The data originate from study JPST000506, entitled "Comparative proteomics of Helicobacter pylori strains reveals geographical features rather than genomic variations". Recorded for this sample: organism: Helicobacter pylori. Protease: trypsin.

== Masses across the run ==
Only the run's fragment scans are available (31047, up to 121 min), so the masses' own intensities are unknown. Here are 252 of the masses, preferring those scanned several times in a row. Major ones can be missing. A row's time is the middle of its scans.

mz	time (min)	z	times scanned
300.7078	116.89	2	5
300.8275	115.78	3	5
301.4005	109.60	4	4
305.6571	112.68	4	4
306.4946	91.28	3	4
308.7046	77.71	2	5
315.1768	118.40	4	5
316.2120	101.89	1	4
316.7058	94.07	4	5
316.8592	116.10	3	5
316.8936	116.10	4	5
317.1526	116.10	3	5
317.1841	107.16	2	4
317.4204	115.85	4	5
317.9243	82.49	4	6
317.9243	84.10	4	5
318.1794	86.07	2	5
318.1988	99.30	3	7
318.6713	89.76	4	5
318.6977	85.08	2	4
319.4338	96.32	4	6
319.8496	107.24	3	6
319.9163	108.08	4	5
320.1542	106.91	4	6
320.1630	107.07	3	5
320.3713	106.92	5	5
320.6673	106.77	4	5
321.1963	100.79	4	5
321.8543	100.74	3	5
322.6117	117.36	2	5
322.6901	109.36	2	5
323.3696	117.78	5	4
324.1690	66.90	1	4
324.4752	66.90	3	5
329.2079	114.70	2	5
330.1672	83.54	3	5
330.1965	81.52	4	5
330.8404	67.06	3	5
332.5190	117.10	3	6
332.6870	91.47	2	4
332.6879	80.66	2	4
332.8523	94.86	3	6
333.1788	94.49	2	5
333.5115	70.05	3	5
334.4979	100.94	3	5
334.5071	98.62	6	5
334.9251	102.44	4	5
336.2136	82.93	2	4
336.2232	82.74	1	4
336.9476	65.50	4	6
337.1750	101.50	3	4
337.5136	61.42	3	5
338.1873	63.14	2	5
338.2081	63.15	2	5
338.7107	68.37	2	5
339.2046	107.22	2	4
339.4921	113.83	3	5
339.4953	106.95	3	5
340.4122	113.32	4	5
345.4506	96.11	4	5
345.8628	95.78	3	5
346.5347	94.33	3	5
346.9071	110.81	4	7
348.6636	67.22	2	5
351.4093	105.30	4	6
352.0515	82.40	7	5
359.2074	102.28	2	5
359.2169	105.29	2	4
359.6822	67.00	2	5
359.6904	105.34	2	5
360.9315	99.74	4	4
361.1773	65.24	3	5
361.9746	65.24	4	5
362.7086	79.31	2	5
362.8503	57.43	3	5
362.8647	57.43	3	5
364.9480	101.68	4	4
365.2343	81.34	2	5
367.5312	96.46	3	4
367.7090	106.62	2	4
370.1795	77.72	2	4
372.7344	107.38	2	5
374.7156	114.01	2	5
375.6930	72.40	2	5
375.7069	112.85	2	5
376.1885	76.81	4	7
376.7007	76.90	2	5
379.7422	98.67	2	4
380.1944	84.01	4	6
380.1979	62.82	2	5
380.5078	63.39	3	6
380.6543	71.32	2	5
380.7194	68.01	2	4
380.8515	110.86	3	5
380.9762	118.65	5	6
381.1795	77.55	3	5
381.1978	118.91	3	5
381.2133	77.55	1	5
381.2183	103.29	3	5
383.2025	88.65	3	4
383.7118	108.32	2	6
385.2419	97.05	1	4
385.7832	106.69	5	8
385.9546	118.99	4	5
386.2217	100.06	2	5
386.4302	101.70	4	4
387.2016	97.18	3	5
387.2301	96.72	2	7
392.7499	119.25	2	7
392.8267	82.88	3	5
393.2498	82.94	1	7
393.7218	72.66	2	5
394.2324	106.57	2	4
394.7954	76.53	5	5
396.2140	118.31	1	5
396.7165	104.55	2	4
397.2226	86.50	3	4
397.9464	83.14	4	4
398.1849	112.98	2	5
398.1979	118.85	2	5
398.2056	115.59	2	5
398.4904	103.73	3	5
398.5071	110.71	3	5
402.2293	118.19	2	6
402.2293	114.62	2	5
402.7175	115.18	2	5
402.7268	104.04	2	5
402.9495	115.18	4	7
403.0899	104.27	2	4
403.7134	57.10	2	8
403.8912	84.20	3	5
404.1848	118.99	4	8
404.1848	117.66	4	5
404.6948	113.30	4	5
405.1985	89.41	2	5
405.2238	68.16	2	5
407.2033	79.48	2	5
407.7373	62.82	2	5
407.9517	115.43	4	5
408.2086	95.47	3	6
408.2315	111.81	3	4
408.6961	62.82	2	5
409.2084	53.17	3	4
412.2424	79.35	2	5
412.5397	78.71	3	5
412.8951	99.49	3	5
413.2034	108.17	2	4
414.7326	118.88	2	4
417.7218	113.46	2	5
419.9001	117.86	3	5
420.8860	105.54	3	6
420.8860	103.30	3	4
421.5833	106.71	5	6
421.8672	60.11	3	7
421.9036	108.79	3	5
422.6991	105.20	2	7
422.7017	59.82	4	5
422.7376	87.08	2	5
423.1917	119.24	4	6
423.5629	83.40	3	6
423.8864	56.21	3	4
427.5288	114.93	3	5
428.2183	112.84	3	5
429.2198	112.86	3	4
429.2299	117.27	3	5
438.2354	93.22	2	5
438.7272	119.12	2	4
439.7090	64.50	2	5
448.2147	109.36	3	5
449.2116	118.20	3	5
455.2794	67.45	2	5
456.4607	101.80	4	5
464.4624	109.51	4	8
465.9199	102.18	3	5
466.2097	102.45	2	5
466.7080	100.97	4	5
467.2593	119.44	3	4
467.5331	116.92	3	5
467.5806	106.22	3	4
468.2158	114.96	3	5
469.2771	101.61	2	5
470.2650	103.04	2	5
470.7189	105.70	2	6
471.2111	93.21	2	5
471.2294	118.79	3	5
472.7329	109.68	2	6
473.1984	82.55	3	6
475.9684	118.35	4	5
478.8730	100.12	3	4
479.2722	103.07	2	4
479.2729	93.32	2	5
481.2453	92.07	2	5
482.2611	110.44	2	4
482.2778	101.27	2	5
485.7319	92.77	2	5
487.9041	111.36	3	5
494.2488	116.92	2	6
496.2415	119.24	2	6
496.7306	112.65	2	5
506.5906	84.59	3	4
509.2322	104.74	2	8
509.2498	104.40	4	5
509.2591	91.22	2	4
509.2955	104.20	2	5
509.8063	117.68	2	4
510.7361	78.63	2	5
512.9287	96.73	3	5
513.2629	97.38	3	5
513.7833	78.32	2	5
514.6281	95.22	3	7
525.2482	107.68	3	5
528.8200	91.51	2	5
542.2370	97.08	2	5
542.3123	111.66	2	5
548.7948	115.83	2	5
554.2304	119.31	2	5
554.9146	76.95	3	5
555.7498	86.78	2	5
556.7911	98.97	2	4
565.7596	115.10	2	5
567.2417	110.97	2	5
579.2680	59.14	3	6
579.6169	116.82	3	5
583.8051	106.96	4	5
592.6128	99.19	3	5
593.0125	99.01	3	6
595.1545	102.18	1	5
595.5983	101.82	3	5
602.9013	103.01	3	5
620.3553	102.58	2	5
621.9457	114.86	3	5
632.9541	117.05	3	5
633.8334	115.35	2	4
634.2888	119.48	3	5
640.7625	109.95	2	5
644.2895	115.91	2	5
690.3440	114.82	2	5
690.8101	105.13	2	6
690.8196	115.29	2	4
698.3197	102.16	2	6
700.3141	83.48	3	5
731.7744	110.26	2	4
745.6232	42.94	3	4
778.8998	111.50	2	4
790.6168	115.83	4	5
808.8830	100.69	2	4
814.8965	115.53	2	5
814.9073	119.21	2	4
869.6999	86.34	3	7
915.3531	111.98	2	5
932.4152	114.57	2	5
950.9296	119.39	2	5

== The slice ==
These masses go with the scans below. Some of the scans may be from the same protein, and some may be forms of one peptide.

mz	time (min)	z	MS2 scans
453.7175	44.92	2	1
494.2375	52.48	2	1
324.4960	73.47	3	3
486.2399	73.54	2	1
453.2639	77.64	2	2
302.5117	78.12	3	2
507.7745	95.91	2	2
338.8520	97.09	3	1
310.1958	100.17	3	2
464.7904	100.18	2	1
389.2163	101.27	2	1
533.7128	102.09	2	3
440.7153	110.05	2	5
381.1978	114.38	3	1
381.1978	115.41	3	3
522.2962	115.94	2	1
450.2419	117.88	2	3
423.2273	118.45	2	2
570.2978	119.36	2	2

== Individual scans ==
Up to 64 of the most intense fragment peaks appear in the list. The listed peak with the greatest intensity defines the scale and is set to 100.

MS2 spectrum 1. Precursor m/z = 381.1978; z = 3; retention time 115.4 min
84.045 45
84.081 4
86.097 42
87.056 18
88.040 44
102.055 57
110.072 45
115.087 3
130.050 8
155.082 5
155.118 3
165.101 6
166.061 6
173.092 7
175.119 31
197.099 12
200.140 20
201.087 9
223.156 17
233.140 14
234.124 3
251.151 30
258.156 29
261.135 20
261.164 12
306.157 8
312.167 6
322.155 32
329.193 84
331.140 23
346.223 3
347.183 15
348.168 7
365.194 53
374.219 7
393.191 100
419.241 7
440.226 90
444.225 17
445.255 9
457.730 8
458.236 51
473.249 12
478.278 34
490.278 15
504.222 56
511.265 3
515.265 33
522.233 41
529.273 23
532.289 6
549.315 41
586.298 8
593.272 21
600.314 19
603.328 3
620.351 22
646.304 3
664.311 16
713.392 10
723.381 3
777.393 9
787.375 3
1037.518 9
Ranking:
1. NIHIAAEAM(+15.99)R (0.99)
Assignments: 84.045 imm E-H2O, 86.097 imm L/I, 87.056 a(1), 102.055 imm E, 110.072 imm H, 165.101 y(3)-CH4SO 2+, 173.092 AE-CO internal, 175.119 y(1), 197.099 y(3) 2+, 200.140 a(2), 201.087 AE internal, 223.156 IH-CO internal, 251.151 IH internal, 258.156 y(2)-CH4SO, 322.155 y(2), 329.193 y(3)-CH4SO, 347.183 b(3)-H2O, 348.168 b(3)-NH3, 365.194 b(3), 393.191 y(3), 457.730 y(8) 2+, 458.236 y(4)-CH4SO, 478.278 b(4), 504.222 y(4)-H2O, 522.233 y(4), 529.273 y(5)-CH4SO, 532.289 b(5)-NH3, 549.315 b(5), 593.272 y(5), 600.314 y(6)-CH4SO, 603.328 b(6)-NH3, 620.351 b(6), 646.304 y(6)-H2O, 664.311 y(6), 713.392 y(7)-CH4SO, 777.393 y(7)

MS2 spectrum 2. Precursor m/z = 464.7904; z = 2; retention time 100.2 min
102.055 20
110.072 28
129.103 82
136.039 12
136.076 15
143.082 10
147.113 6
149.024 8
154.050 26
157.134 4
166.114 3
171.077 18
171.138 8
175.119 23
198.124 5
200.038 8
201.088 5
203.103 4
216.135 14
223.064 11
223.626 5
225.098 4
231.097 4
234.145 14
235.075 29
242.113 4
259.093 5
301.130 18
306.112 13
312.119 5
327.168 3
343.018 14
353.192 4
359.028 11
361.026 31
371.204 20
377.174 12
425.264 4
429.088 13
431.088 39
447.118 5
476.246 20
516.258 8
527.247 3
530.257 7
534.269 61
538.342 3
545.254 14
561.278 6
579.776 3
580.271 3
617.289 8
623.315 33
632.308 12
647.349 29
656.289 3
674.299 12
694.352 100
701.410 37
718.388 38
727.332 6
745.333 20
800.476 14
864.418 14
Ranking:
1. KVYLIHR (0.90)
Assignments: 110.072 imm H, 136.076 imm Y, 175.119 y(1), 425.264 y(3), 538.342 y(4), 701.410 y(5), 800.476 y(6)

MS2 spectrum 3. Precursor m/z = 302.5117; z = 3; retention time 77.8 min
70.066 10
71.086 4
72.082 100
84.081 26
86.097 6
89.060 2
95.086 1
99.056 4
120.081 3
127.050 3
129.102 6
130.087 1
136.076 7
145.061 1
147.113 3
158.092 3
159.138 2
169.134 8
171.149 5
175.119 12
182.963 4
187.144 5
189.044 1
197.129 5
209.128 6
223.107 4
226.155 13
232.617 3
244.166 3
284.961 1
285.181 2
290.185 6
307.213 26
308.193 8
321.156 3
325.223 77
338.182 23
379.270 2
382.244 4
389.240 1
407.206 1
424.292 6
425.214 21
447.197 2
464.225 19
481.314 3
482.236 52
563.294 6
Ranking:
1. KPVVGSYR (0.99)
Assignments: 70.066 imm P, 72.082 imm V, 84.081 imm K-NH3, 127.050 GS-H2O internal, 136.076 imm Y, 145.061 GS internal, 158.092 y(1)-NH3, 169.134 PV-CO internal, 175.119 y(1), 197.129 PV internal, 209.128 b(2)-NH3, 226.155 b(2), 232.617 y(4)-H2O 2+, 307.213 b(3)-H2O, 308.193 b(3)-NH3, 321.156 y(2)-NH3, 325.223 b(3), 338.182 y(2), 407.206 y(3)-H2O, 424.292 b(4), 425.214 y(3), 464.225 y(4)-H2O, 481.314 b(5), 482.236 y(4), 563.294 y(5)-H2O

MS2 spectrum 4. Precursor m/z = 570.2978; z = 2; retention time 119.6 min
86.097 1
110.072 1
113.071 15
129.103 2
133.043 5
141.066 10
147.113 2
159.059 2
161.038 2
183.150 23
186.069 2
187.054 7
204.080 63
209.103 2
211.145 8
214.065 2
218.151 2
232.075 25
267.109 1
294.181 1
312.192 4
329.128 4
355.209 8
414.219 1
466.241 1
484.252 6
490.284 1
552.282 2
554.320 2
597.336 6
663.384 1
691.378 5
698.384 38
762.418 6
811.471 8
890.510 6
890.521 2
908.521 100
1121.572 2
Ranking:
1. C(+57.02)APITLEHAK (0.99)
Assignments: 86.097 imm L/I, 110.072 imm H, 129.103 y(1)-H2O, 133.043 a(1), 147.113 y(1), 183.150 PI-CO internal, 204.080 a(2), 209.103 HA internal, 211.145 PI internal, 214.065 b(2)-H2O, 218.151 y(2), 232.075 b(2), 267.109 EH internal, 294.181 PIT-H2O internal, 312.192 PIT internal, 329.128 b(3), 355.209 y(3), 466.241 y(4)-H2O, 484.252 y(4), 490.284 y(9) 2+, 554.320 PITLE internal, 597.336 y(5), 691.378 PITLEH internal, 698.384 y(6), 811.471 y(7), 890.510 y(8)-H2O, 908.521 y(8)

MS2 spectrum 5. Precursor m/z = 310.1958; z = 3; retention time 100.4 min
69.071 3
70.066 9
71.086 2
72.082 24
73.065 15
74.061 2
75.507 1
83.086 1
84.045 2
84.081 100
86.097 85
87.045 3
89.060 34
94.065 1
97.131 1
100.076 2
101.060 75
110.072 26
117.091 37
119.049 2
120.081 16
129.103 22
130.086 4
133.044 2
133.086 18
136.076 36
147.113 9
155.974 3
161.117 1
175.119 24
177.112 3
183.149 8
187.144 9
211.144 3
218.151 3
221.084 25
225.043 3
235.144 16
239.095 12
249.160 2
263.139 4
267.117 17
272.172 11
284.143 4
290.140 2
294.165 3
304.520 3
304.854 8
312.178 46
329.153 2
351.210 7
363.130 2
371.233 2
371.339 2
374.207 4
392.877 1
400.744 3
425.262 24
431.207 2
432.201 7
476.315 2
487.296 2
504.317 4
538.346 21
Same neutral mass as scan 2, in a different charge state and at about the same time. The peaks in common include that scan's y(1), y(3) and y(4).
Ranking:
1. KVYLIHR (0.99)
Assignments: 72.082 imm V, 84.081 imm K-NH3, 86.097 imm L/I, 110.072 imm H, 136.076 imm Y, 175.119 y(1), 211.144 b(2)-NH3, 294.165 y(2)-H2O, 304.520 prec-NH3 3+, 312.178 y(2), 351.210 y(5) 2+, 374.207 b(3)-NH3, 400.744 y(6) 2+, 425.262 y(3), 487.296 b(4)-NH3, 504.317 b(4), 538.346 y(4)

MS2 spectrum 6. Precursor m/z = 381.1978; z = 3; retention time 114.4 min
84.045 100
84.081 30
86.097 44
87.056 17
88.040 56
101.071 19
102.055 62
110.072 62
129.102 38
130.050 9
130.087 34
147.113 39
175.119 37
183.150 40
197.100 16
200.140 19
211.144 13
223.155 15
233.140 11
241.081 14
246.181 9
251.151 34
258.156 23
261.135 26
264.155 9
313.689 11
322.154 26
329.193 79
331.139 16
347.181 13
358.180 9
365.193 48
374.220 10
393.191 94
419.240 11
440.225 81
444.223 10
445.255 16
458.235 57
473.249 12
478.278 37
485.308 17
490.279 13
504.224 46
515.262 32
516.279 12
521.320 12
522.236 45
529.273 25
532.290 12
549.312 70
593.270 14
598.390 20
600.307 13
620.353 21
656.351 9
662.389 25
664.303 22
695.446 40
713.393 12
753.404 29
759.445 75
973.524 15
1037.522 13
The same precursor as scan 1. The peaks in common include that scan's b(6), y(1), y(2), y(3), y(3) 2+, y(4), y(5) and y(6).
Ranking:
1. NIHIAAEAM(+15.99)R (0.99)
Assignments: 84.045 imm E-H2O, 86.097 imm L/I, 87.056 a(1), 102.055 imm E, 110.072 imm H, 175.119 y(1), 197.100 y(3) 2+, 200.140 a(2), 258.156 y(2)-CH4SO, 322.154 y(2), 329.193 y(3)-CH4SO, 347.181 b(3)-H2O, 365.193 b(3), 393.191 y(3), 458.235 y(4)-CH4SO, 478.278 b(4), 504.224 y(4)-H2O, 521.320 a(5), 522.236 y(4), 529.273 y(5)-CH4SO, 532.290 b(5)-NH3, 549.312 b(5), 593.270 y(5), 600.307 y(6)-CH4SO, 620.353 b(6), 664.303 y(6), 713.393 y(7)-CH4SO

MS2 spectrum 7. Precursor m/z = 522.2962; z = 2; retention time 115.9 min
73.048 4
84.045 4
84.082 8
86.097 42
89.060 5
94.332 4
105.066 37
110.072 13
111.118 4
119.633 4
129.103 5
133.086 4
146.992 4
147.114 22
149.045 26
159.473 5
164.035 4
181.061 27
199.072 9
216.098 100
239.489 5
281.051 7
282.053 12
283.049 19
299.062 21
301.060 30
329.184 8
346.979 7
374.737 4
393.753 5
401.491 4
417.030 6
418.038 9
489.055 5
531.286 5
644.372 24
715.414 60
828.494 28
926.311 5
Ranking:
1. SQIALNAQAK (0.99)
Assignments: 84.045 imm Q-NH3, 84.082 imm K-NH3, 86.097 imm L/I, 129.103 y(1)-H2O, 147.114 y(1), 199.072 b(2)-NH3, 216.098 b(2), 329.184 b(3), 531.286 y(5), 644.372 y(6), 715.414 y(7), 828.494 y(8)

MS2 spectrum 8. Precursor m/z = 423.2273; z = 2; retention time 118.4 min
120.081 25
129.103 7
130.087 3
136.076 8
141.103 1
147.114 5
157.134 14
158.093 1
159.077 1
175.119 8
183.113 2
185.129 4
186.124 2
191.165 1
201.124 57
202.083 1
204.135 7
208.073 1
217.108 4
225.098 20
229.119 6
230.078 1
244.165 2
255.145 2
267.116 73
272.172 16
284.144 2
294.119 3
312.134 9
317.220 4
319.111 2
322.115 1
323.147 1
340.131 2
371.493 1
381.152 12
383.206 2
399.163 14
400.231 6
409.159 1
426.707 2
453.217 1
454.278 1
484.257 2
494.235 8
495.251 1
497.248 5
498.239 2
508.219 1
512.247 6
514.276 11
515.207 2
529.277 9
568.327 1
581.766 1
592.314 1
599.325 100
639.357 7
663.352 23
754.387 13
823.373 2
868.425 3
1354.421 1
Ranking: no reliable match

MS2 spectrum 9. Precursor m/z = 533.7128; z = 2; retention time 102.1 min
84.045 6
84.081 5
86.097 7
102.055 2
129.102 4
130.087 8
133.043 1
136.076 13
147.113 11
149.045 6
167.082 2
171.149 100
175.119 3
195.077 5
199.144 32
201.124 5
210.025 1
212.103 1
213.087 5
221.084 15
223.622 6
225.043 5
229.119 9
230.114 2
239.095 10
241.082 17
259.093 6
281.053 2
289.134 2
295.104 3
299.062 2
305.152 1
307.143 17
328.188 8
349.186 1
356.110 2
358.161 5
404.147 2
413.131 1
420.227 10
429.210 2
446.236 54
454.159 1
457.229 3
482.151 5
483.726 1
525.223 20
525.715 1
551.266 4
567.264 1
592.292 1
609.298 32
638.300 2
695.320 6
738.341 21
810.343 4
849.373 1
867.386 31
Ranking:
1. (-17.03)-QEDGSM(+15.99)LC(+57.02)K (0.99)
Assignments: 84.045 a(1), 84.081 imm K-NH3, 86.097 imm L/I, 102.055 imm E, 129.102 y(1)-H2O, 130.087 y(1)-NH3, 133.043 imm C(cam), 147.113 y(1), 213.087 a(2), 241.082 b(2), 289.134 y(2)-H2O, 307.143 y(2), 356.110 b(3), 413.131 b(4), 420.227 y(3), 482.151 b(5)-H2O, 567.264 y(4)
Probably mixed in: VVEEYPSSR/2 at m/z 533.26, with 175.119 y(1), 199.144 b(2), 328.188 b(3), 349.186 y(3), 446.236 y(4), 457.229 b(4), 609.298 y(5), 738.341 y(6), 867.386 y(7)

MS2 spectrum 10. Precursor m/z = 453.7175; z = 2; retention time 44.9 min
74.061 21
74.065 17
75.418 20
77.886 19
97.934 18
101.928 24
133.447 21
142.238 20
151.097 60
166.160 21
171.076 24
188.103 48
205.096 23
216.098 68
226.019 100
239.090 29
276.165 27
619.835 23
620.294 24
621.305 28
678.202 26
Ranking:
1. NTATNETR (0.90)
Assignments: 74.061 imm T, 188.103 a(2), 216.098 b(2), 276.165 y(2), 620.294 y(5)

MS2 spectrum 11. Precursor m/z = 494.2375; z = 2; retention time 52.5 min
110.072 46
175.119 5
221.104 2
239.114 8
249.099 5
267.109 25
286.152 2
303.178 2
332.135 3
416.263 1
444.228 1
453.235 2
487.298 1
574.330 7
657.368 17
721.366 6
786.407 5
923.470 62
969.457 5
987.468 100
Ranking:
1. HEM(+15.99)SAIQR (0.99)
Assignments: 110.072 imm H, 175.119 y(1), 239.114 a(2), 249.099 b(2)-H2O, 267.109 b(2), 286.152 y(2)-NH3, 303.178 y(2), 416.263 y(3), 487.298 y(4), 574.330 y(5), 657.368 y(6)-CH4SO, 721.366 y(6), 786.407 y(7)-CH4SO, 987.468 prec

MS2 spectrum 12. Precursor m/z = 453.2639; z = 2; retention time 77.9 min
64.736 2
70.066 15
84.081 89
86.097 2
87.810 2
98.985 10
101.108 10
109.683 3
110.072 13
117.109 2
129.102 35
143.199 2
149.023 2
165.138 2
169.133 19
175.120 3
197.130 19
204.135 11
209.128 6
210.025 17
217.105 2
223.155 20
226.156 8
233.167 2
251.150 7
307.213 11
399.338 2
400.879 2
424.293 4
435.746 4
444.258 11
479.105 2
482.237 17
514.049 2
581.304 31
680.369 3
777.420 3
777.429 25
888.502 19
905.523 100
The same neutral mass as scan 3, in a different charge state and at about the same time. Recurring here: that scan's b(2), b(4), y(1) and y(4).
Ranking:
1. KPVVGSYR (0.99)
Assignments: 70.066 imm P, 84.081 imm K-NH3, 101.108 a(1), 175.120 y(1), 204.135 b(4)-NH3 2+, 209.128 b(2)-NH3, 226.156 b(2), 307.213 b(3)-H2O, 424.293 b(4), 444.258 prec-H2O 2+, 482.237 y(4), 581.304 y(5), 680.369 y(6), 777.429 y(7), 905.523 prec

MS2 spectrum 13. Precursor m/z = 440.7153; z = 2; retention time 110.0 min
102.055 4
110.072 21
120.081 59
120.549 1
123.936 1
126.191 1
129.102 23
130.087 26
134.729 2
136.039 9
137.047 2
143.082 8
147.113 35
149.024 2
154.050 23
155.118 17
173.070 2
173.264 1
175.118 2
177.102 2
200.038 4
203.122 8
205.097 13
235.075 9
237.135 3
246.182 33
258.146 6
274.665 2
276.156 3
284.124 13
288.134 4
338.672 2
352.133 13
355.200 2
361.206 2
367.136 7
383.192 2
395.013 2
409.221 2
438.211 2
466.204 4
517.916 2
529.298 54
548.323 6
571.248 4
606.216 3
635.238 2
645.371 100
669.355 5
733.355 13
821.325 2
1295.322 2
Ranking:
1. FGM(+15.99)PADVK (0.99)
Assignments: 120.081 imm F, 129.102 y(1)-H2O, 130.087 y(1)-NH3, 147.113 y(1), 177.102 a(2), 205.097 b(2), 246.182 y(2), 284.124 PAD internal, 288.134 b(3)-CH4SO, 338.672 y(6) 2+, 352.133 b(3), 361.206 y(3), 383.192 PADV internal, 529.298 y(5), 571.248 b(6)-CH4SO, 669.355 y(7)-CH4SO, 733.355 y(7)

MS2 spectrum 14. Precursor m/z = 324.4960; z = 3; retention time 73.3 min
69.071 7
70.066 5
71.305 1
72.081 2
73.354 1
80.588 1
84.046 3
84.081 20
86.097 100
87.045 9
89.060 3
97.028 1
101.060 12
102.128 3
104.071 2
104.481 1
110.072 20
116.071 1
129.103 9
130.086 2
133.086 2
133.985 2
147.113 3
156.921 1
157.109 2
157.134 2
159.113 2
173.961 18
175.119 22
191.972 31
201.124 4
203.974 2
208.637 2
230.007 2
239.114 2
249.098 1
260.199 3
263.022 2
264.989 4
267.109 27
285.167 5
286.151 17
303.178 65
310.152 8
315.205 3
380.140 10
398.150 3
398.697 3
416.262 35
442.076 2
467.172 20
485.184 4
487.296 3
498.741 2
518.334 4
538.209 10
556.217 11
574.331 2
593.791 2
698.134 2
Relative to scan 11, the neutral mass is about 15.99 Da lighter. The peaks in common include scan 11's b(2), y(1), y(2), y(3), y(4) and y(5).
Ranking:
1. HEMSAIQR (0.99)
Assignments: 84.046 imm E-H2O, 86.097 imm L/I, 110.072 imm H, 157.109 y(1)-H2O, 175.119 y(1), 208.637 y(3) 2+, 239.114 a(2), 249.098 b(2)-H2O, 267.109 b(2), 285.167 y(2)-H2O, 286.151 y(2)-NH3, 303.178 y(2), 380.140 b(3)-H2O, 398.150 b(3), 416.262 y(3), 467.172 b(4)-H2O, 485.184 b(4), 487.296 y(4), 538.209 b(5)-H2O, 556.217 b(5), 574.331 y(5)

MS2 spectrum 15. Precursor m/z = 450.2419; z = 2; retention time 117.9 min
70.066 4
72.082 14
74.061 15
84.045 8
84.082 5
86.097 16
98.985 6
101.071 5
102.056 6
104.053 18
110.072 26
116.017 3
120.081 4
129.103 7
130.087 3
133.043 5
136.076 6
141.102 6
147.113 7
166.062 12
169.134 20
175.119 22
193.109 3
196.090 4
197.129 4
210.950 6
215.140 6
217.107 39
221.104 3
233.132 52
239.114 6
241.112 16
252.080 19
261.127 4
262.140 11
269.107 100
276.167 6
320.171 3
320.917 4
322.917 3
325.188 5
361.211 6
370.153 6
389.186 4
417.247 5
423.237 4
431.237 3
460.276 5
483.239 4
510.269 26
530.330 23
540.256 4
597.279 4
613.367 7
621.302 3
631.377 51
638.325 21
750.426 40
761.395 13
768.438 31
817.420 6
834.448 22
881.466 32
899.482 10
Ranking:
1. MHTLIER (0.98)
Assignments: 74.061 imm T, 84.045 imm E-H2O, 86.097 imm L/I, 102.056 imm E, 104.053 imm M, 110.072 imm H, 175.119 y(1), 197.129 TL-H2O internal, 215.140 TL internal, 221.104 HT-H2O internal, 239.114 HT internal, 241.112 a(2), 269.107 b(2), 370.153 b(3), 417.247 y(3), 483.239 b(4), 530.330 y(4), 613.367 y(5)-H2O, 631.377 y(5), 750.426 y(6)-H2O, 768.438 y(6), 899.482 prec
Probably mixed in: RYYGGC(+57.02)EVVDK/3 at m/z 449.21, with 147.113 y(1), 262.140 y(2), 320.171 b(2), 361.211 y(3), 460.276 y(4), 540.256 b(4), 597.279 b(5)

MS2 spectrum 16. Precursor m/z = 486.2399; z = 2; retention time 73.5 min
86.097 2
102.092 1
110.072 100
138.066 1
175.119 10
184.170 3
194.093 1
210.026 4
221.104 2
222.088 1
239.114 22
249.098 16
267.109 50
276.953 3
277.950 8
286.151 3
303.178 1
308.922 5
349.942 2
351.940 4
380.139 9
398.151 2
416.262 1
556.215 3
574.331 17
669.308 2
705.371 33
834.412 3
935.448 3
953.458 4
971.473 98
The same neutral mass as scan 14, at another charge and at about the same time. Recurring here: that scan's b(2), b(3), b(5), y(1), y(2), y(3) and y(5).
Ranking:
1. HEMSAIQR (0.99)
Assignments: 86.097 imm L/I, 110.072 imm H, 175.119 y(1), 239.114 a(2), 249.098 b(2)-H2O, 267.109 b(2), 286.151 y(2)-NH3, 303.178 y(2), 380.139 b(3)-H2O, 398.151 b(3), 416.262 y(3), 556.215 b(5), 574.331 y(5), 669.308 b(6), 705.371 y(6), 834.412 y(7), 971.473 prec

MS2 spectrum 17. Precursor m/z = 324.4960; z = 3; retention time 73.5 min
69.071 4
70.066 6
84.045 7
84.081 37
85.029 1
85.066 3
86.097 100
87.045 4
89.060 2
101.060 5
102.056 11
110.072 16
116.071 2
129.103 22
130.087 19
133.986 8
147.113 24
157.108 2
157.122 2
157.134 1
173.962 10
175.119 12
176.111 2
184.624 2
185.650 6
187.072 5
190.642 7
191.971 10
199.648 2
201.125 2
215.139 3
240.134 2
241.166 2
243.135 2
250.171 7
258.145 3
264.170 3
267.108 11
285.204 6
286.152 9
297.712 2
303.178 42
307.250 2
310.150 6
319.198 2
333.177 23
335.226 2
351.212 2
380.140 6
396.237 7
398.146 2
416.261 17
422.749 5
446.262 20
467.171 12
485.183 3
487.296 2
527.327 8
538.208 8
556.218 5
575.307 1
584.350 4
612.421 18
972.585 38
The same precursor as scan 14 and at about the same time. The peaks in common include that scan's b(2), b(3), b(4), b(5), y(1), y(2), y(3) and y(4).
Ranking:
1. HEMSAIQR (0.99)
Assignments: 84.045 imm E-H2O, 86.097 imm L/I, 102.056 imm E, 110.072 imm H, 157.108 y(1)-H2O, 175.119 y(1), 267.108 b(2), 286.152 y(2)-NH3, 303.178 y(2), 380.140 b(3)-H2O, 398.146 b(3), 416.261 y(3), 467.171 b(4)-H2O, 485.183 b(4), 487.296 y(4), 538.208 b(5)-H2O, 556.218 b(5)

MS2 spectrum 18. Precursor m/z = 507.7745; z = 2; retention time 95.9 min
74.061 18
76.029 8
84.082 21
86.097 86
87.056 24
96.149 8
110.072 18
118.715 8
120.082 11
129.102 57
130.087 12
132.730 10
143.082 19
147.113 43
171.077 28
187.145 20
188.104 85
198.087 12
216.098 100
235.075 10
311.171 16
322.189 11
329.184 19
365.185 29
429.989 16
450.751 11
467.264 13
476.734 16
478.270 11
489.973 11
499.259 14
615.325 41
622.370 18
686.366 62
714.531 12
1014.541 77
Ranking:
1. NTLAHIAM(+15.99)K (0.99)
Assignments: 74.061 imm T, 84.082 imm K-NH3, 86.097 imm L/I, 87.056 a(1), 110.072 imm H, 129.102 y(1)-H2O, 130.087 y(1)-NH3, 147.113 y(1), 188.104 a(2), 198.087 b(2)-H2O, 216.098 b(2), 311.171 b(3)-H2O, 322.189 LAH internal, 329.184 b(3), 365.185 y(3), 450.751 y(8) 2+, 478.270 y(4), 499.259 prec-NH3 2+, 615.325 y(5), 622.370 y(6)-CH4SO, 686.366 y(6), 1014.541 prec

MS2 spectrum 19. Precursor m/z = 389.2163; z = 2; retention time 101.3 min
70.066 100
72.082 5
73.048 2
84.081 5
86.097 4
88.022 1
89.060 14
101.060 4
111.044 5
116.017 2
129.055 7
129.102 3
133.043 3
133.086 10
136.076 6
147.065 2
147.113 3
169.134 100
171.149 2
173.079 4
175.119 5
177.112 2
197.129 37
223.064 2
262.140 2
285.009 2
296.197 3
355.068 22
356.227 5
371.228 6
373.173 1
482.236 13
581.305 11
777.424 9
Relative to scan 12, this peptide measures about 128.10 Da lighter. The peaks in common include scan 12's y(1), y(4) and y(5). Moved by the same mass: that scan's b(4) to 296.197 (b(3) here).
Ranking:
1. PVVGSYR (0.60)
Assignments: 70.066 imm P, 72.082 imm V, 136.076 imm Y, 169.134 a(2), 175.119 y(1), 197.129 b(2), 296.197 b(3), 482.236 y(4), 581.305 y(5), 777.424 prec

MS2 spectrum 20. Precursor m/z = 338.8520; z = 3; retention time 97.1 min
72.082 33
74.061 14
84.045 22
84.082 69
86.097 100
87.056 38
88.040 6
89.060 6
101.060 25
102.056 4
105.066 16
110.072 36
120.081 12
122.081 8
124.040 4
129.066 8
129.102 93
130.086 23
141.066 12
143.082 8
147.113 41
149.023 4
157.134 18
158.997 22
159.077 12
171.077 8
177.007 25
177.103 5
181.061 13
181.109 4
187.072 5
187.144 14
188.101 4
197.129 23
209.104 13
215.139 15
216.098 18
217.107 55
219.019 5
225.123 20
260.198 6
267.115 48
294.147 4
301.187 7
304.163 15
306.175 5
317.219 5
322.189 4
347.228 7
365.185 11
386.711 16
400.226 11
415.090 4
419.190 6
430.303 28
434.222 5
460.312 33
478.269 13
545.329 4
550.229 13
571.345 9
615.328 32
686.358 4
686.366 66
The same neutral mass as scan 18, in a different charge state. The peaks in common include scan 18's b(2), y(1), y(3), y(4), y(5) and y(6).
Ranking:
1. NTLAHIAM(+15.99)K (0.99)
Assignments: 74.061 y(1) 2+, 84.082 imm K-NH3, 86.097 imm L/I, 87.056 a(1), 110.072 imm H, 129.102 y(1)-H2O, 130.086 y(1)-NH3, 147.113 y(1), 188.101 a(2), 216.098 b(2), 294.147 y(2), 301.187 a(3), 322.189 LAH internal, 365.185 y(3), 478.269 y(4), 615.328 y(5), 686.366 y(6)

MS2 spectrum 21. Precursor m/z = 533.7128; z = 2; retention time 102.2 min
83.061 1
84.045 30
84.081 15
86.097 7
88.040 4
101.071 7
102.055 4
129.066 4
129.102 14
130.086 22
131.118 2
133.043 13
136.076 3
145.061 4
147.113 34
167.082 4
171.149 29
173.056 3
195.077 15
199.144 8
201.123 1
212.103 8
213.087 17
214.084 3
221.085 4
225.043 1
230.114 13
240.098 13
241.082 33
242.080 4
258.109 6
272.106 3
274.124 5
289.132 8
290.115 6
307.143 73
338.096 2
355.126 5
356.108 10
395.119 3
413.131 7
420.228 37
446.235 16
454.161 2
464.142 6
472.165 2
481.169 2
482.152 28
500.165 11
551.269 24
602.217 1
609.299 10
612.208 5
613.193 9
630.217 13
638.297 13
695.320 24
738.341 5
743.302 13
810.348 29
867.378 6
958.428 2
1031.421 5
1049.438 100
The same precursor as scan 9 and at about the same time. Shared peaks include scan 9's b(2), b(3), b(4), y(1), y(2) and y(3).
Ranking:
1. (-17.03)-QEDGSM(+15.99)LC(+57.02)K (0.99)
Assignments: 84.045 a(1), 84.081 imm K-NH3, 86.097 imm L/I, 88.040 imm D, 101.071 imm Q, 102.055 imm E, 129.102 y(1)-H2O, 130.086 y(1)-NH3, 133.043 imm C(cam), 147.113 y(1), 213.087 a(2), 241.082 b(2), 289.132 y(2)-H2O, 290.115 y(2)-NH3, 307.143 y(2), 338.096 b(3)-H2O, 356.108 b(3), 395.119 b(4)-H2O, 413.131 b(4), 420.228 y(3), 472.165 a(5), 482.152 b(5)-H2O, 500.165 b(5)
Probably mixed in: VVEEYPSSR/2 at m/z 533.26, with 199.144 b(2), 446.235 y(4), 609.299 y(5), 738.341 y(6), 867.378 y(7)

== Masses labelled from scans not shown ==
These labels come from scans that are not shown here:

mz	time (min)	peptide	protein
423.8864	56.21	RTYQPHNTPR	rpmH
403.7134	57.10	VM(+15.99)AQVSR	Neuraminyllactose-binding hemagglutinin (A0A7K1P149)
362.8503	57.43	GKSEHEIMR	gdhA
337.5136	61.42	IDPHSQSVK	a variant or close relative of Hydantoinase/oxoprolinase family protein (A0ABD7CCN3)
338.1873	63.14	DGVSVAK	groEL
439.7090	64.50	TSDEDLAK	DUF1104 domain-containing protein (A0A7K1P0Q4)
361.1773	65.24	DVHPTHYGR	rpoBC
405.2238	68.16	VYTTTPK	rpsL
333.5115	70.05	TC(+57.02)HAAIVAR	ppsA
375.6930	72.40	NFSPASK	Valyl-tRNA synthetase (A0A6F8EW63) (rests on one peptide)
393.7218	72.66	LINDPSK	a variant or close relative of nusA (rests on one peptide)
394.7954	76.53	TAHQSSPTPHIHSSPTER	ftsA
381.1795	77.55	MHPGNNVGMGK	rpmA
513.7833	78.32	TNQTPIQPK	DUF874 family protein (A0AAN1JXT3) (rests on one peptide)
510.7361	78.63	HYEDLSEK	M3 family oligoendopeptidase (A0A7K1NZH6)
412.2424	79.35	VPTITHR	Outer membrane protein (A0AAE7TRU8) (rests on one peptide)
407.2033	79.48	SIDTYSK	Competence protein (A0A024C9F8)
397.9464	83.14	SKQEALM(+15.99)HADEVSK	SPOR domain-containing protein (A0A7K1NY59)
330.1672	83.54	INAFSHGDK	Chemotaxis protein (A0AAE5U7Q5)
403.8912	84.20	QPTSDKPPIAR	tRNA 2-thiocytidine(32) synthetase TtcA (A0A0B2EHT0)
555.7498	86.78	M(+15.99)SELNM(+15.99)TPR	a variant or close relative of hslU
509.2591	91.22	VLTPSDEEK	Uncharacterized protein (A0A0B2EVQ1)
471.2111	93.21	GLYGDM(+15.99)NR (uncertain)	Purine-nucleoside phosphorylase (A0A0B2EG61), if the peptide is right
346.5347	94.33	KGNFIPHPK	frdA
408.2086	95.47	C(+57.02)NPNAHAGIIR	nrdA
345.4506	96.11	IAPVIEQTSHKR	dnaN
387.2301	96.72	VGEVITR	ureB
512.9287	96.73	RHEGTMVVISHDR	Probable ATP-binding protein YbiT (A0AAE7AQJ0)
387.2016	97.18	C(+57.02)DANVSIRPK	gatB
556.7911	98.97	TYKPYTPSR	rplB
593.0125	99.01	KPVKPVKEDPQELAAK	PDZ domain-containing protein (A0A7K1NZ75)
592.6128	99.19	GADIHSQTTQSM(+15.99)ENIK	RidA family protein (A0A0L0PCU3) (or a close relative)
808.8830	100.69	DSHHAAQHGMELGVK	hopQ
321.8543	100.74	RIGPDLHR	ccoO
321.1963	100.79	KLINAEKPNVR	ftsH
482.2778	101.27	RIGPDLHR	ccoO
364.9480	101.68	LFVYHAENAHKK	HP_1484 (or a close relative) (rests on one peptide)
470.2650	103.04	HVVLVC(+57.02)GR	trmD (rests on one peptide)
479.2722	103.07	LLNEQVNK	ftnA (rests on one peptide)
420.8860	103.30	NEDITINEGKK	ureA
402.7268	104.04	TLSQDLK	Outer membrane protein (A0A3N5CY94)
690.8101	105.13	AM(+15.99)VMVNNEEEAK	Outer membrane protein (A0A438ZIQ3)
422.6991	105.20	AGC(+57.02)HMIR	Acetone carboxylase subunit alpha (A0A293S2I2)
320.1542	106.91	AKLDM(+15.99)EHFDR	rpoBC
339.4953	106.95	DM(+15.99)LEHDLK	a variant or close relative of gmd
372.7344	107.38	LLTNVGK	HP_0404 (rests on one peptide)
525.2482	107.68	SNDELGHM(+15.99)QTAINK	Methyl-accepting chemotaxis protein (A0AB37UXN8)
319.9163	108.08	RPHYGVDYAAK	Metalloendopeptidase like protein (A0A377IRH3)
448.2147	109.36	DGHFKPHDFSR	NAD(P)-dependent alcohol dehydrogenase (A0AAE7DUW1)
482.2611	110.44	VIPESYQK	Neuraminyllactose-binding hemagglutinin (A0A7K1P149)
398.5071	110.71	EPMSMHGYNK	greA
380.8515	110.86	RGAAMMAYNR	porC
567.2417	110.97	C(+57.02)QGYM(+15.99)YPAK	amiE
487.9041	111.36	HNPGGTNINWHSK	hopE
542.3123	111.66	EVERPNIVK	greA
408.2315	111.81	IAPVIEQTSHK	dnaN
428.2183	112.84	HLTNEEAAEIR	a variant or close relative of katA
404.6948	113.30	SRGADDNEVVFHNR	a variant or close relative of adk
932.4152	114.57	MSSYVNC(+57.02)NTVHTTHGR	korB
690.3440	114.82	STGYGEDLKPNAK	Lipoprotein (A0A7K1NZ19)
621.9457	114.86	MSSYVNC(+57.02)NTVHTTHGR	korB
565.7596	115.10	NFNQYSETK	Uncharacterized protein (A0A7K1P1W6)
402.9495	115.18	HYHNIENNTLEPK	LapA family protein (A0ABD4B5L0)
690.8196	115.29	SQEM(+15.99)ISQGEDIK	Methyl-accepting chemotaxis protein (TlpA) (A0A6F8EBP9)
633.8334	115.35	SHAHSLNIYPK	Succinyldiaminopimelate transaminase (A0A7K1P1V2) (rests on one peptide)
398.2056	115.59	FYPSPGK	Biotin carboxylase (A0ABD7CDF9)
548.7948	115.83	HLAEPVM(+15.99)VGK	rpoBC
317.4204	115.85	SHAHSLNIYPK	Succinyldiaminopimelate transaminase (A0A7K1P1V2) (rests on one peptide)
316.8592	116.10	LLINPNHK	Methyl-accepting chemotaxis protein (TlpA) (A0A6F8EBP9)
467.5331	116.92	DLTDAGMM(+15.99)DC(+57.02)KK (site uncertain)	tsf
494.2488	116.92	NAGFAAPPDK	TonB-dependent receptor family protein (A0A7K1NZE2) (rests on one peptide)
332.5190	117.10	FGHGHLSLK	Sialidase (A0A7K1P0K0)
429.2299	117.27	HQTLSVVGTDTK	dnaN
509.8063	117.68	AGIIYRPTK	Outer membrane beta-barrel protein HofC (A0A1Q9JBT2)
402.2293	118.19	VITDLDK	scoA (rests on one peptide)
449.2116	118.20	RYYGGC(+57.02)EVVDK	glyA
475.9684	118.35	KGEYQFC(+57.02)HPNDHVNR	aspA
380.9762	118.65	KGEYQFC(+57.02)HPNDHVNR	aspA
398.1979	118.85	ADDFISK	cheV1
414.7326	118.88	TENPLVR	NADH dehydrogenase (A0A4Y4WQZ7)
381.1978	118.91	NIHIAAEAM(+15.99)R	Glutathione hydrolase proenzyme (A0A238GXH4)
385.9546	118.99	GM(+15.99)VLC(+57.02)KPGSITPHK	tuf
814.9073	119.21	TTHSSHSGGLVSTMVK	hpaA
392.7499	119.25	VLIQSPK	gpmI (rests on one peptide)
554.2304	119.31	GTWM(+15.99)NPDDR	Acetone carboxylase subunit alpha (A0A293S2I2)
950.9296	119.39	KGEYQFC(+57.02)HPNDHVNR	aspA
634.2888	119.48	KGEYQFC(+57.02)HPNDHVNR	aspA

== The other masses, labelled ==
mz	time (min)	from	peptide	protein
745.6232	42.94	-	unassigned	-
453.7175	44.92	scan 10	NTATNETR	trxB
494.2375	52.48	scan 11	HEM(+15.99)SAIQR	trxB
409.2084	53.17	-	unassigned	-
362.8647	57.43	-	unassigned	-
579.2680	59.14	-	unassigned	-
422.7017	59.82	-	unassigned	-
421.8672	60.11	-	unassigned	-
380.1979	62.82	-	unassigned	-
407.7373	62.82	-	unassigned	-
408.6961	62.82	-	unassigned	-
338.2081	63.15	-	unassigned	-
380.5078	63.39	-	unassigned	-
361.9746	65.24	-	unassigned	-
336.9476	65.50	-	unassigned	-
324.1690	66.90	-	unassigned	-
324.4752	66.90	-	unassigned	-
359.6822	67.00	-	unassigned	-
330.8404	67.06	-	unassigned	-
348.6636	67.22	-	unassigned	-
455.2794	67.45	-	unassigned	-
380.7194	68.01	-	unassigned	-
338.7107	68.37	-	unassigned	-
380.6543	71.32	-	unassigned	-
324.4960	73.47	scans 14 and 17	HEMSAIQR	trxB
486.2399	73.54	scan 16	HEMSAIQR	trxB
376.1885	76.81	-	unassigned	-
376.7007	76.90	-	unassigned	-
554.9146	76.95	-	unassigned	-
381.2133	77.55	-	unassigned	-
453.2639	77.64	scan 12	KPVVGSYR	Glutathione hydrolase proenzyme (A0A238GXH4)
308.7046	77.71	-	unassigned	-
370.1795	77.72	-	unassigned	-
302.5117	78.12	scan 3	KPVVGSYR	Glutathione hydrolase proenzyme (A0A238GXH4)
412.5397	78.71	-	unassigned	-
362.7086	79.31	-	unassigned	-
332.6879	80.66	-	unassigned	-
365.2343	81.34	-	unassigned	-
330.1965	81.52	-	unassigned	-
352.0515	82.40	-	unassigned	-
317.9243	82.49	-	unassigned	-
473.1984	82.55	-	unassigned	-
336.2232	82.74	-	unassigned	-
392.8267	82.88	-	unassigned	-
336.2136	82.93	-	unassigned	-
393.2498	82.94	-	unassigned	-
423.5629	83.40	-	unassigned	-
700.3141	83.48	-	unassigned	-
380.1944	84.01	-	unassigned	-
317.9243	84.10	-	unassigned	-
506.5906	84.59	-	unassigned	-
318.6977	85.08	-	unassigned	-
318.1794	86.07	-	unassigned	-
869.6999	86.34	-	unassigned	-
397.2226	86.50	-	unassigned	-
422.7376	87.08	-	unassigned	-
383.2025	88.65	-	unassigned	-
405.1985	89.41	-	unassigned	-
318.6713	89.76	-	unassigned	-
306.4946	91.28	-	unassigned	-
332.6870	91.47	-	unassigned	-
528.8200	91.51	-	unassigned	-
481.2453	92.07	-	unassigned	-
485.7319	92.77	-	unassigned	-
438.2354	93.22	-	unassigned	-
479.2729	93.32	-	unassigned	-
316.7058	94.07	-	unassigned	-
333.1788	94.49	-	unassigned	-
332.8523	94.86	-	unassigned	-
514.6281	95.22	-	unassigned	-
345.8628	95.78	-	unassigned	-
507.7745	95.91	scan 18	NTLAHIAM(+15.99)K	rplJ
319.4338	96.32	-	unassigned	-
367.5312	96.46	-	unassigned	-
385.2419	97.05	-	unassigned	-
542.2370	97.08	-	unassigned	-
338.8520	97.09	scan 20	NTLAHIAM(+15.99)K	rplJ
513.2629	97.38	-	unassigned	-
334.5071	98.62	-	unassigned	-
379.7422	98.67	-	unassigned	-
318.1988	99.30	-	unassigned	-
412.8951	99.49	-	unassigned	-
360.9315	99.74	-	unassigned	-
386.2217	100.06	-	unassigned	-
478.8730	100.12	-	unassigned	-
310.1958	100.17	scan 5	KVYLIHR	trxB
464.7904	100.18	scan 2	KVYLIHR	trxB
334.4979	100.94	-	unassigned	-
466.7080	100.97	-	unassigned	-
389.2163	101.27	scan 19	PVVGSYR (uncertain)	Glutathione hydrolase proenzyme (A0A238GXH4), if the peptide is right
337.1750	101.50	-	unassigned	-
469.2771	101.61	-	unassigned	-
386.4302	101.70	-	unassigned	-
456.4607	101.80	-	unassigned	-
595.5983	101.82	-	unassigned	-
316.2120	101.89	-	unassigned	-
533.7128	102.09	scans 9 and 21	(-17.03)-QEDGSM(+15.99)LC(+57.02)K	trxB
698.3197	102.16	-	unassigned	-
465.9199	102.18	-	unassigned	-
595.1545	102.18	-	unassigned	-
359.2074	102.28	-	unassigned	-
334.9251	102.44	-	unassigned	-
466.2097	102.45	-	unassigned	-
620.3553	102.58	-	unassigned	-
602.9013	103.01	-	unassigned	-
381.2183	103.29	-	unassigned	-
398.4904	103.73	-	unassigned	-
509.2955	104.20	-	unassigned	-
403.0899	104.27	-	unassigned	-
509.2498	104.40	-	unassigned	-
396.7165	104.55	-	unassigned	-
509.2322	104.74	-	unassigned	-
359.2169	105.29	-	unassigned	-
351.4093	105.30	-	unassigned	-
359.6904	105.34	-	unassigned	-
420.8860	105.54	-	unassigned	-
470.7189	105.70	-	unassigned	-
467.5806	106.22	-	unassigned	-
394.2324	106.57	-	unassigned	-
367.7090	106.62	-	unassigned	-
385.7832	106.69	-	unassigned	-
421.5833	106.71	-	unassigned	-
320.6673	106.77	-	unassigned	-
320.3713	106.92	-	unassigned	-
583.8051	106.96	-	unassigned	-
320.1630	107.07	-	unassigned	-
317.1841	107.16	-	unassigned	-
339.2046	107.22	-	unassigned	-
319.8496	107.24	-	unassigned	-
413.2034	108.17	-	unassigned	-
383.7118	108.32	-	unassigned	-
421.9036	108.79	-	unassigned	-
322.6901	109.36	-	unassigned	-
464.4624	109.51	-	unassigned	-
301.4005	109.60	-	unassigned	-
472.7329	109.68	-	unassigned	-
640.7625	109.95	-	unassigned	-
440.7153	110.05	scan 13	FGM(+15.99)PADVK	Glutathione hydrolase proenzyme (A0A238GXH4)
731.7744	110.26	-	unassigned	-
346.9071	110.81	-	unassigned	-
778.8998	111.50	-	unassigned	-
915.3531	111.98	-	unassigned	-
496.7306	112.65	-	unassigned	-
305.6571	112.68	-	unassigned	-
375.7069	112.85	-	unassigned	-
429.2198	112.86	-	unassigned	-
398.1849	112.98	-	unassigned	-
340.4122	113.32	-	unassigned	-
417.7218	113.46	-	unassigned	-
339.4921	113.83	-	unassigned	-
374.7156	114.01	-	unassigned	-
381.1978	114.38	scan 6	NIHIAAEAM(+15.99)R	Glutathione hydrolase proenzyme (A0A238GXH4)
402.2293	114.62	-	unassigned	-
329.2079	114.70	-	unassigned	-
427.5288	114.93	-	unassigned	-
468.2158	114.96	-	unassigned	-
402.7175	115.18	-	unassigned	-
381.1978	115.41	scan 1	NIHIAAEAM(+15.99)R	Glutathione hydrolase proenzyme (A0A238GXH4)
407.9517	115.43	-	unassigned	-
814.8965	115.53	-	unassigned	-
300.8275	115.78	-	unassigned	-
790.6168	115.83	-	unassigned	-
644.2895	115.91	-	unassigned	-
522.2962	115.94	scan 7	SQIALNAQAK	Periplasmic protein (A0ABD7CD27)
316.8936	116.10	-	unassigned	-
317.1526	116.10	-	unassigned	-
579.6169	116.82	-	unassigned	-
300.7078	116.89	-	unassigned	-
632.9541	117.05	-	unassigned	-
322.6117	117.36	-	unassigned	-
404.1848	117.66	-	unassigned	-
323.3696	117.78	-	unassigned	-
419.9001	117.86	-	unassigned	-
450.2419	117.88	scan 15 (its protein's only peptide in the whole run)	MHTLIER	pheS (rests on one peptide)
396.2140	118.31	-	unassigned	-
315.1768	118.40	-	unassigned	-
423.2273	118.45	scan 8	unassigned	-
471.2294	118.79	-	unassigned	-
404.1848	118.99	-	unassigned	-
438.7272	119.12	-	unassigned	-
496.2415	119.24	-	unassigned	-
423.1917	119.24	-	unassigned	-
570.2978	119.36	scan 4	C(+57.02)APITLEHAK	trxB
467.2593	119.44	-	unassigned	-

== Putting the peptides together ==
- Scans 1, 3, 6, 12 and 13: 3 peptides of Glutathione hydrolase proenzyme (BCM300_01449, A0A238GXH4). These scans cover residues 265-272, 311-320 and 517-524 of its 567 residues. Scan 19 may belong here too.
- Scans 2, 4, 5, 9, 10, 11, 14, 16, 17 and 21: 5 peptides of Thioredoxin reductase (trxB, A0A0L0Q178). These scans cover residues 76-83, 168-174, 180-189, 219-226 and 248-256 of its 311 residues.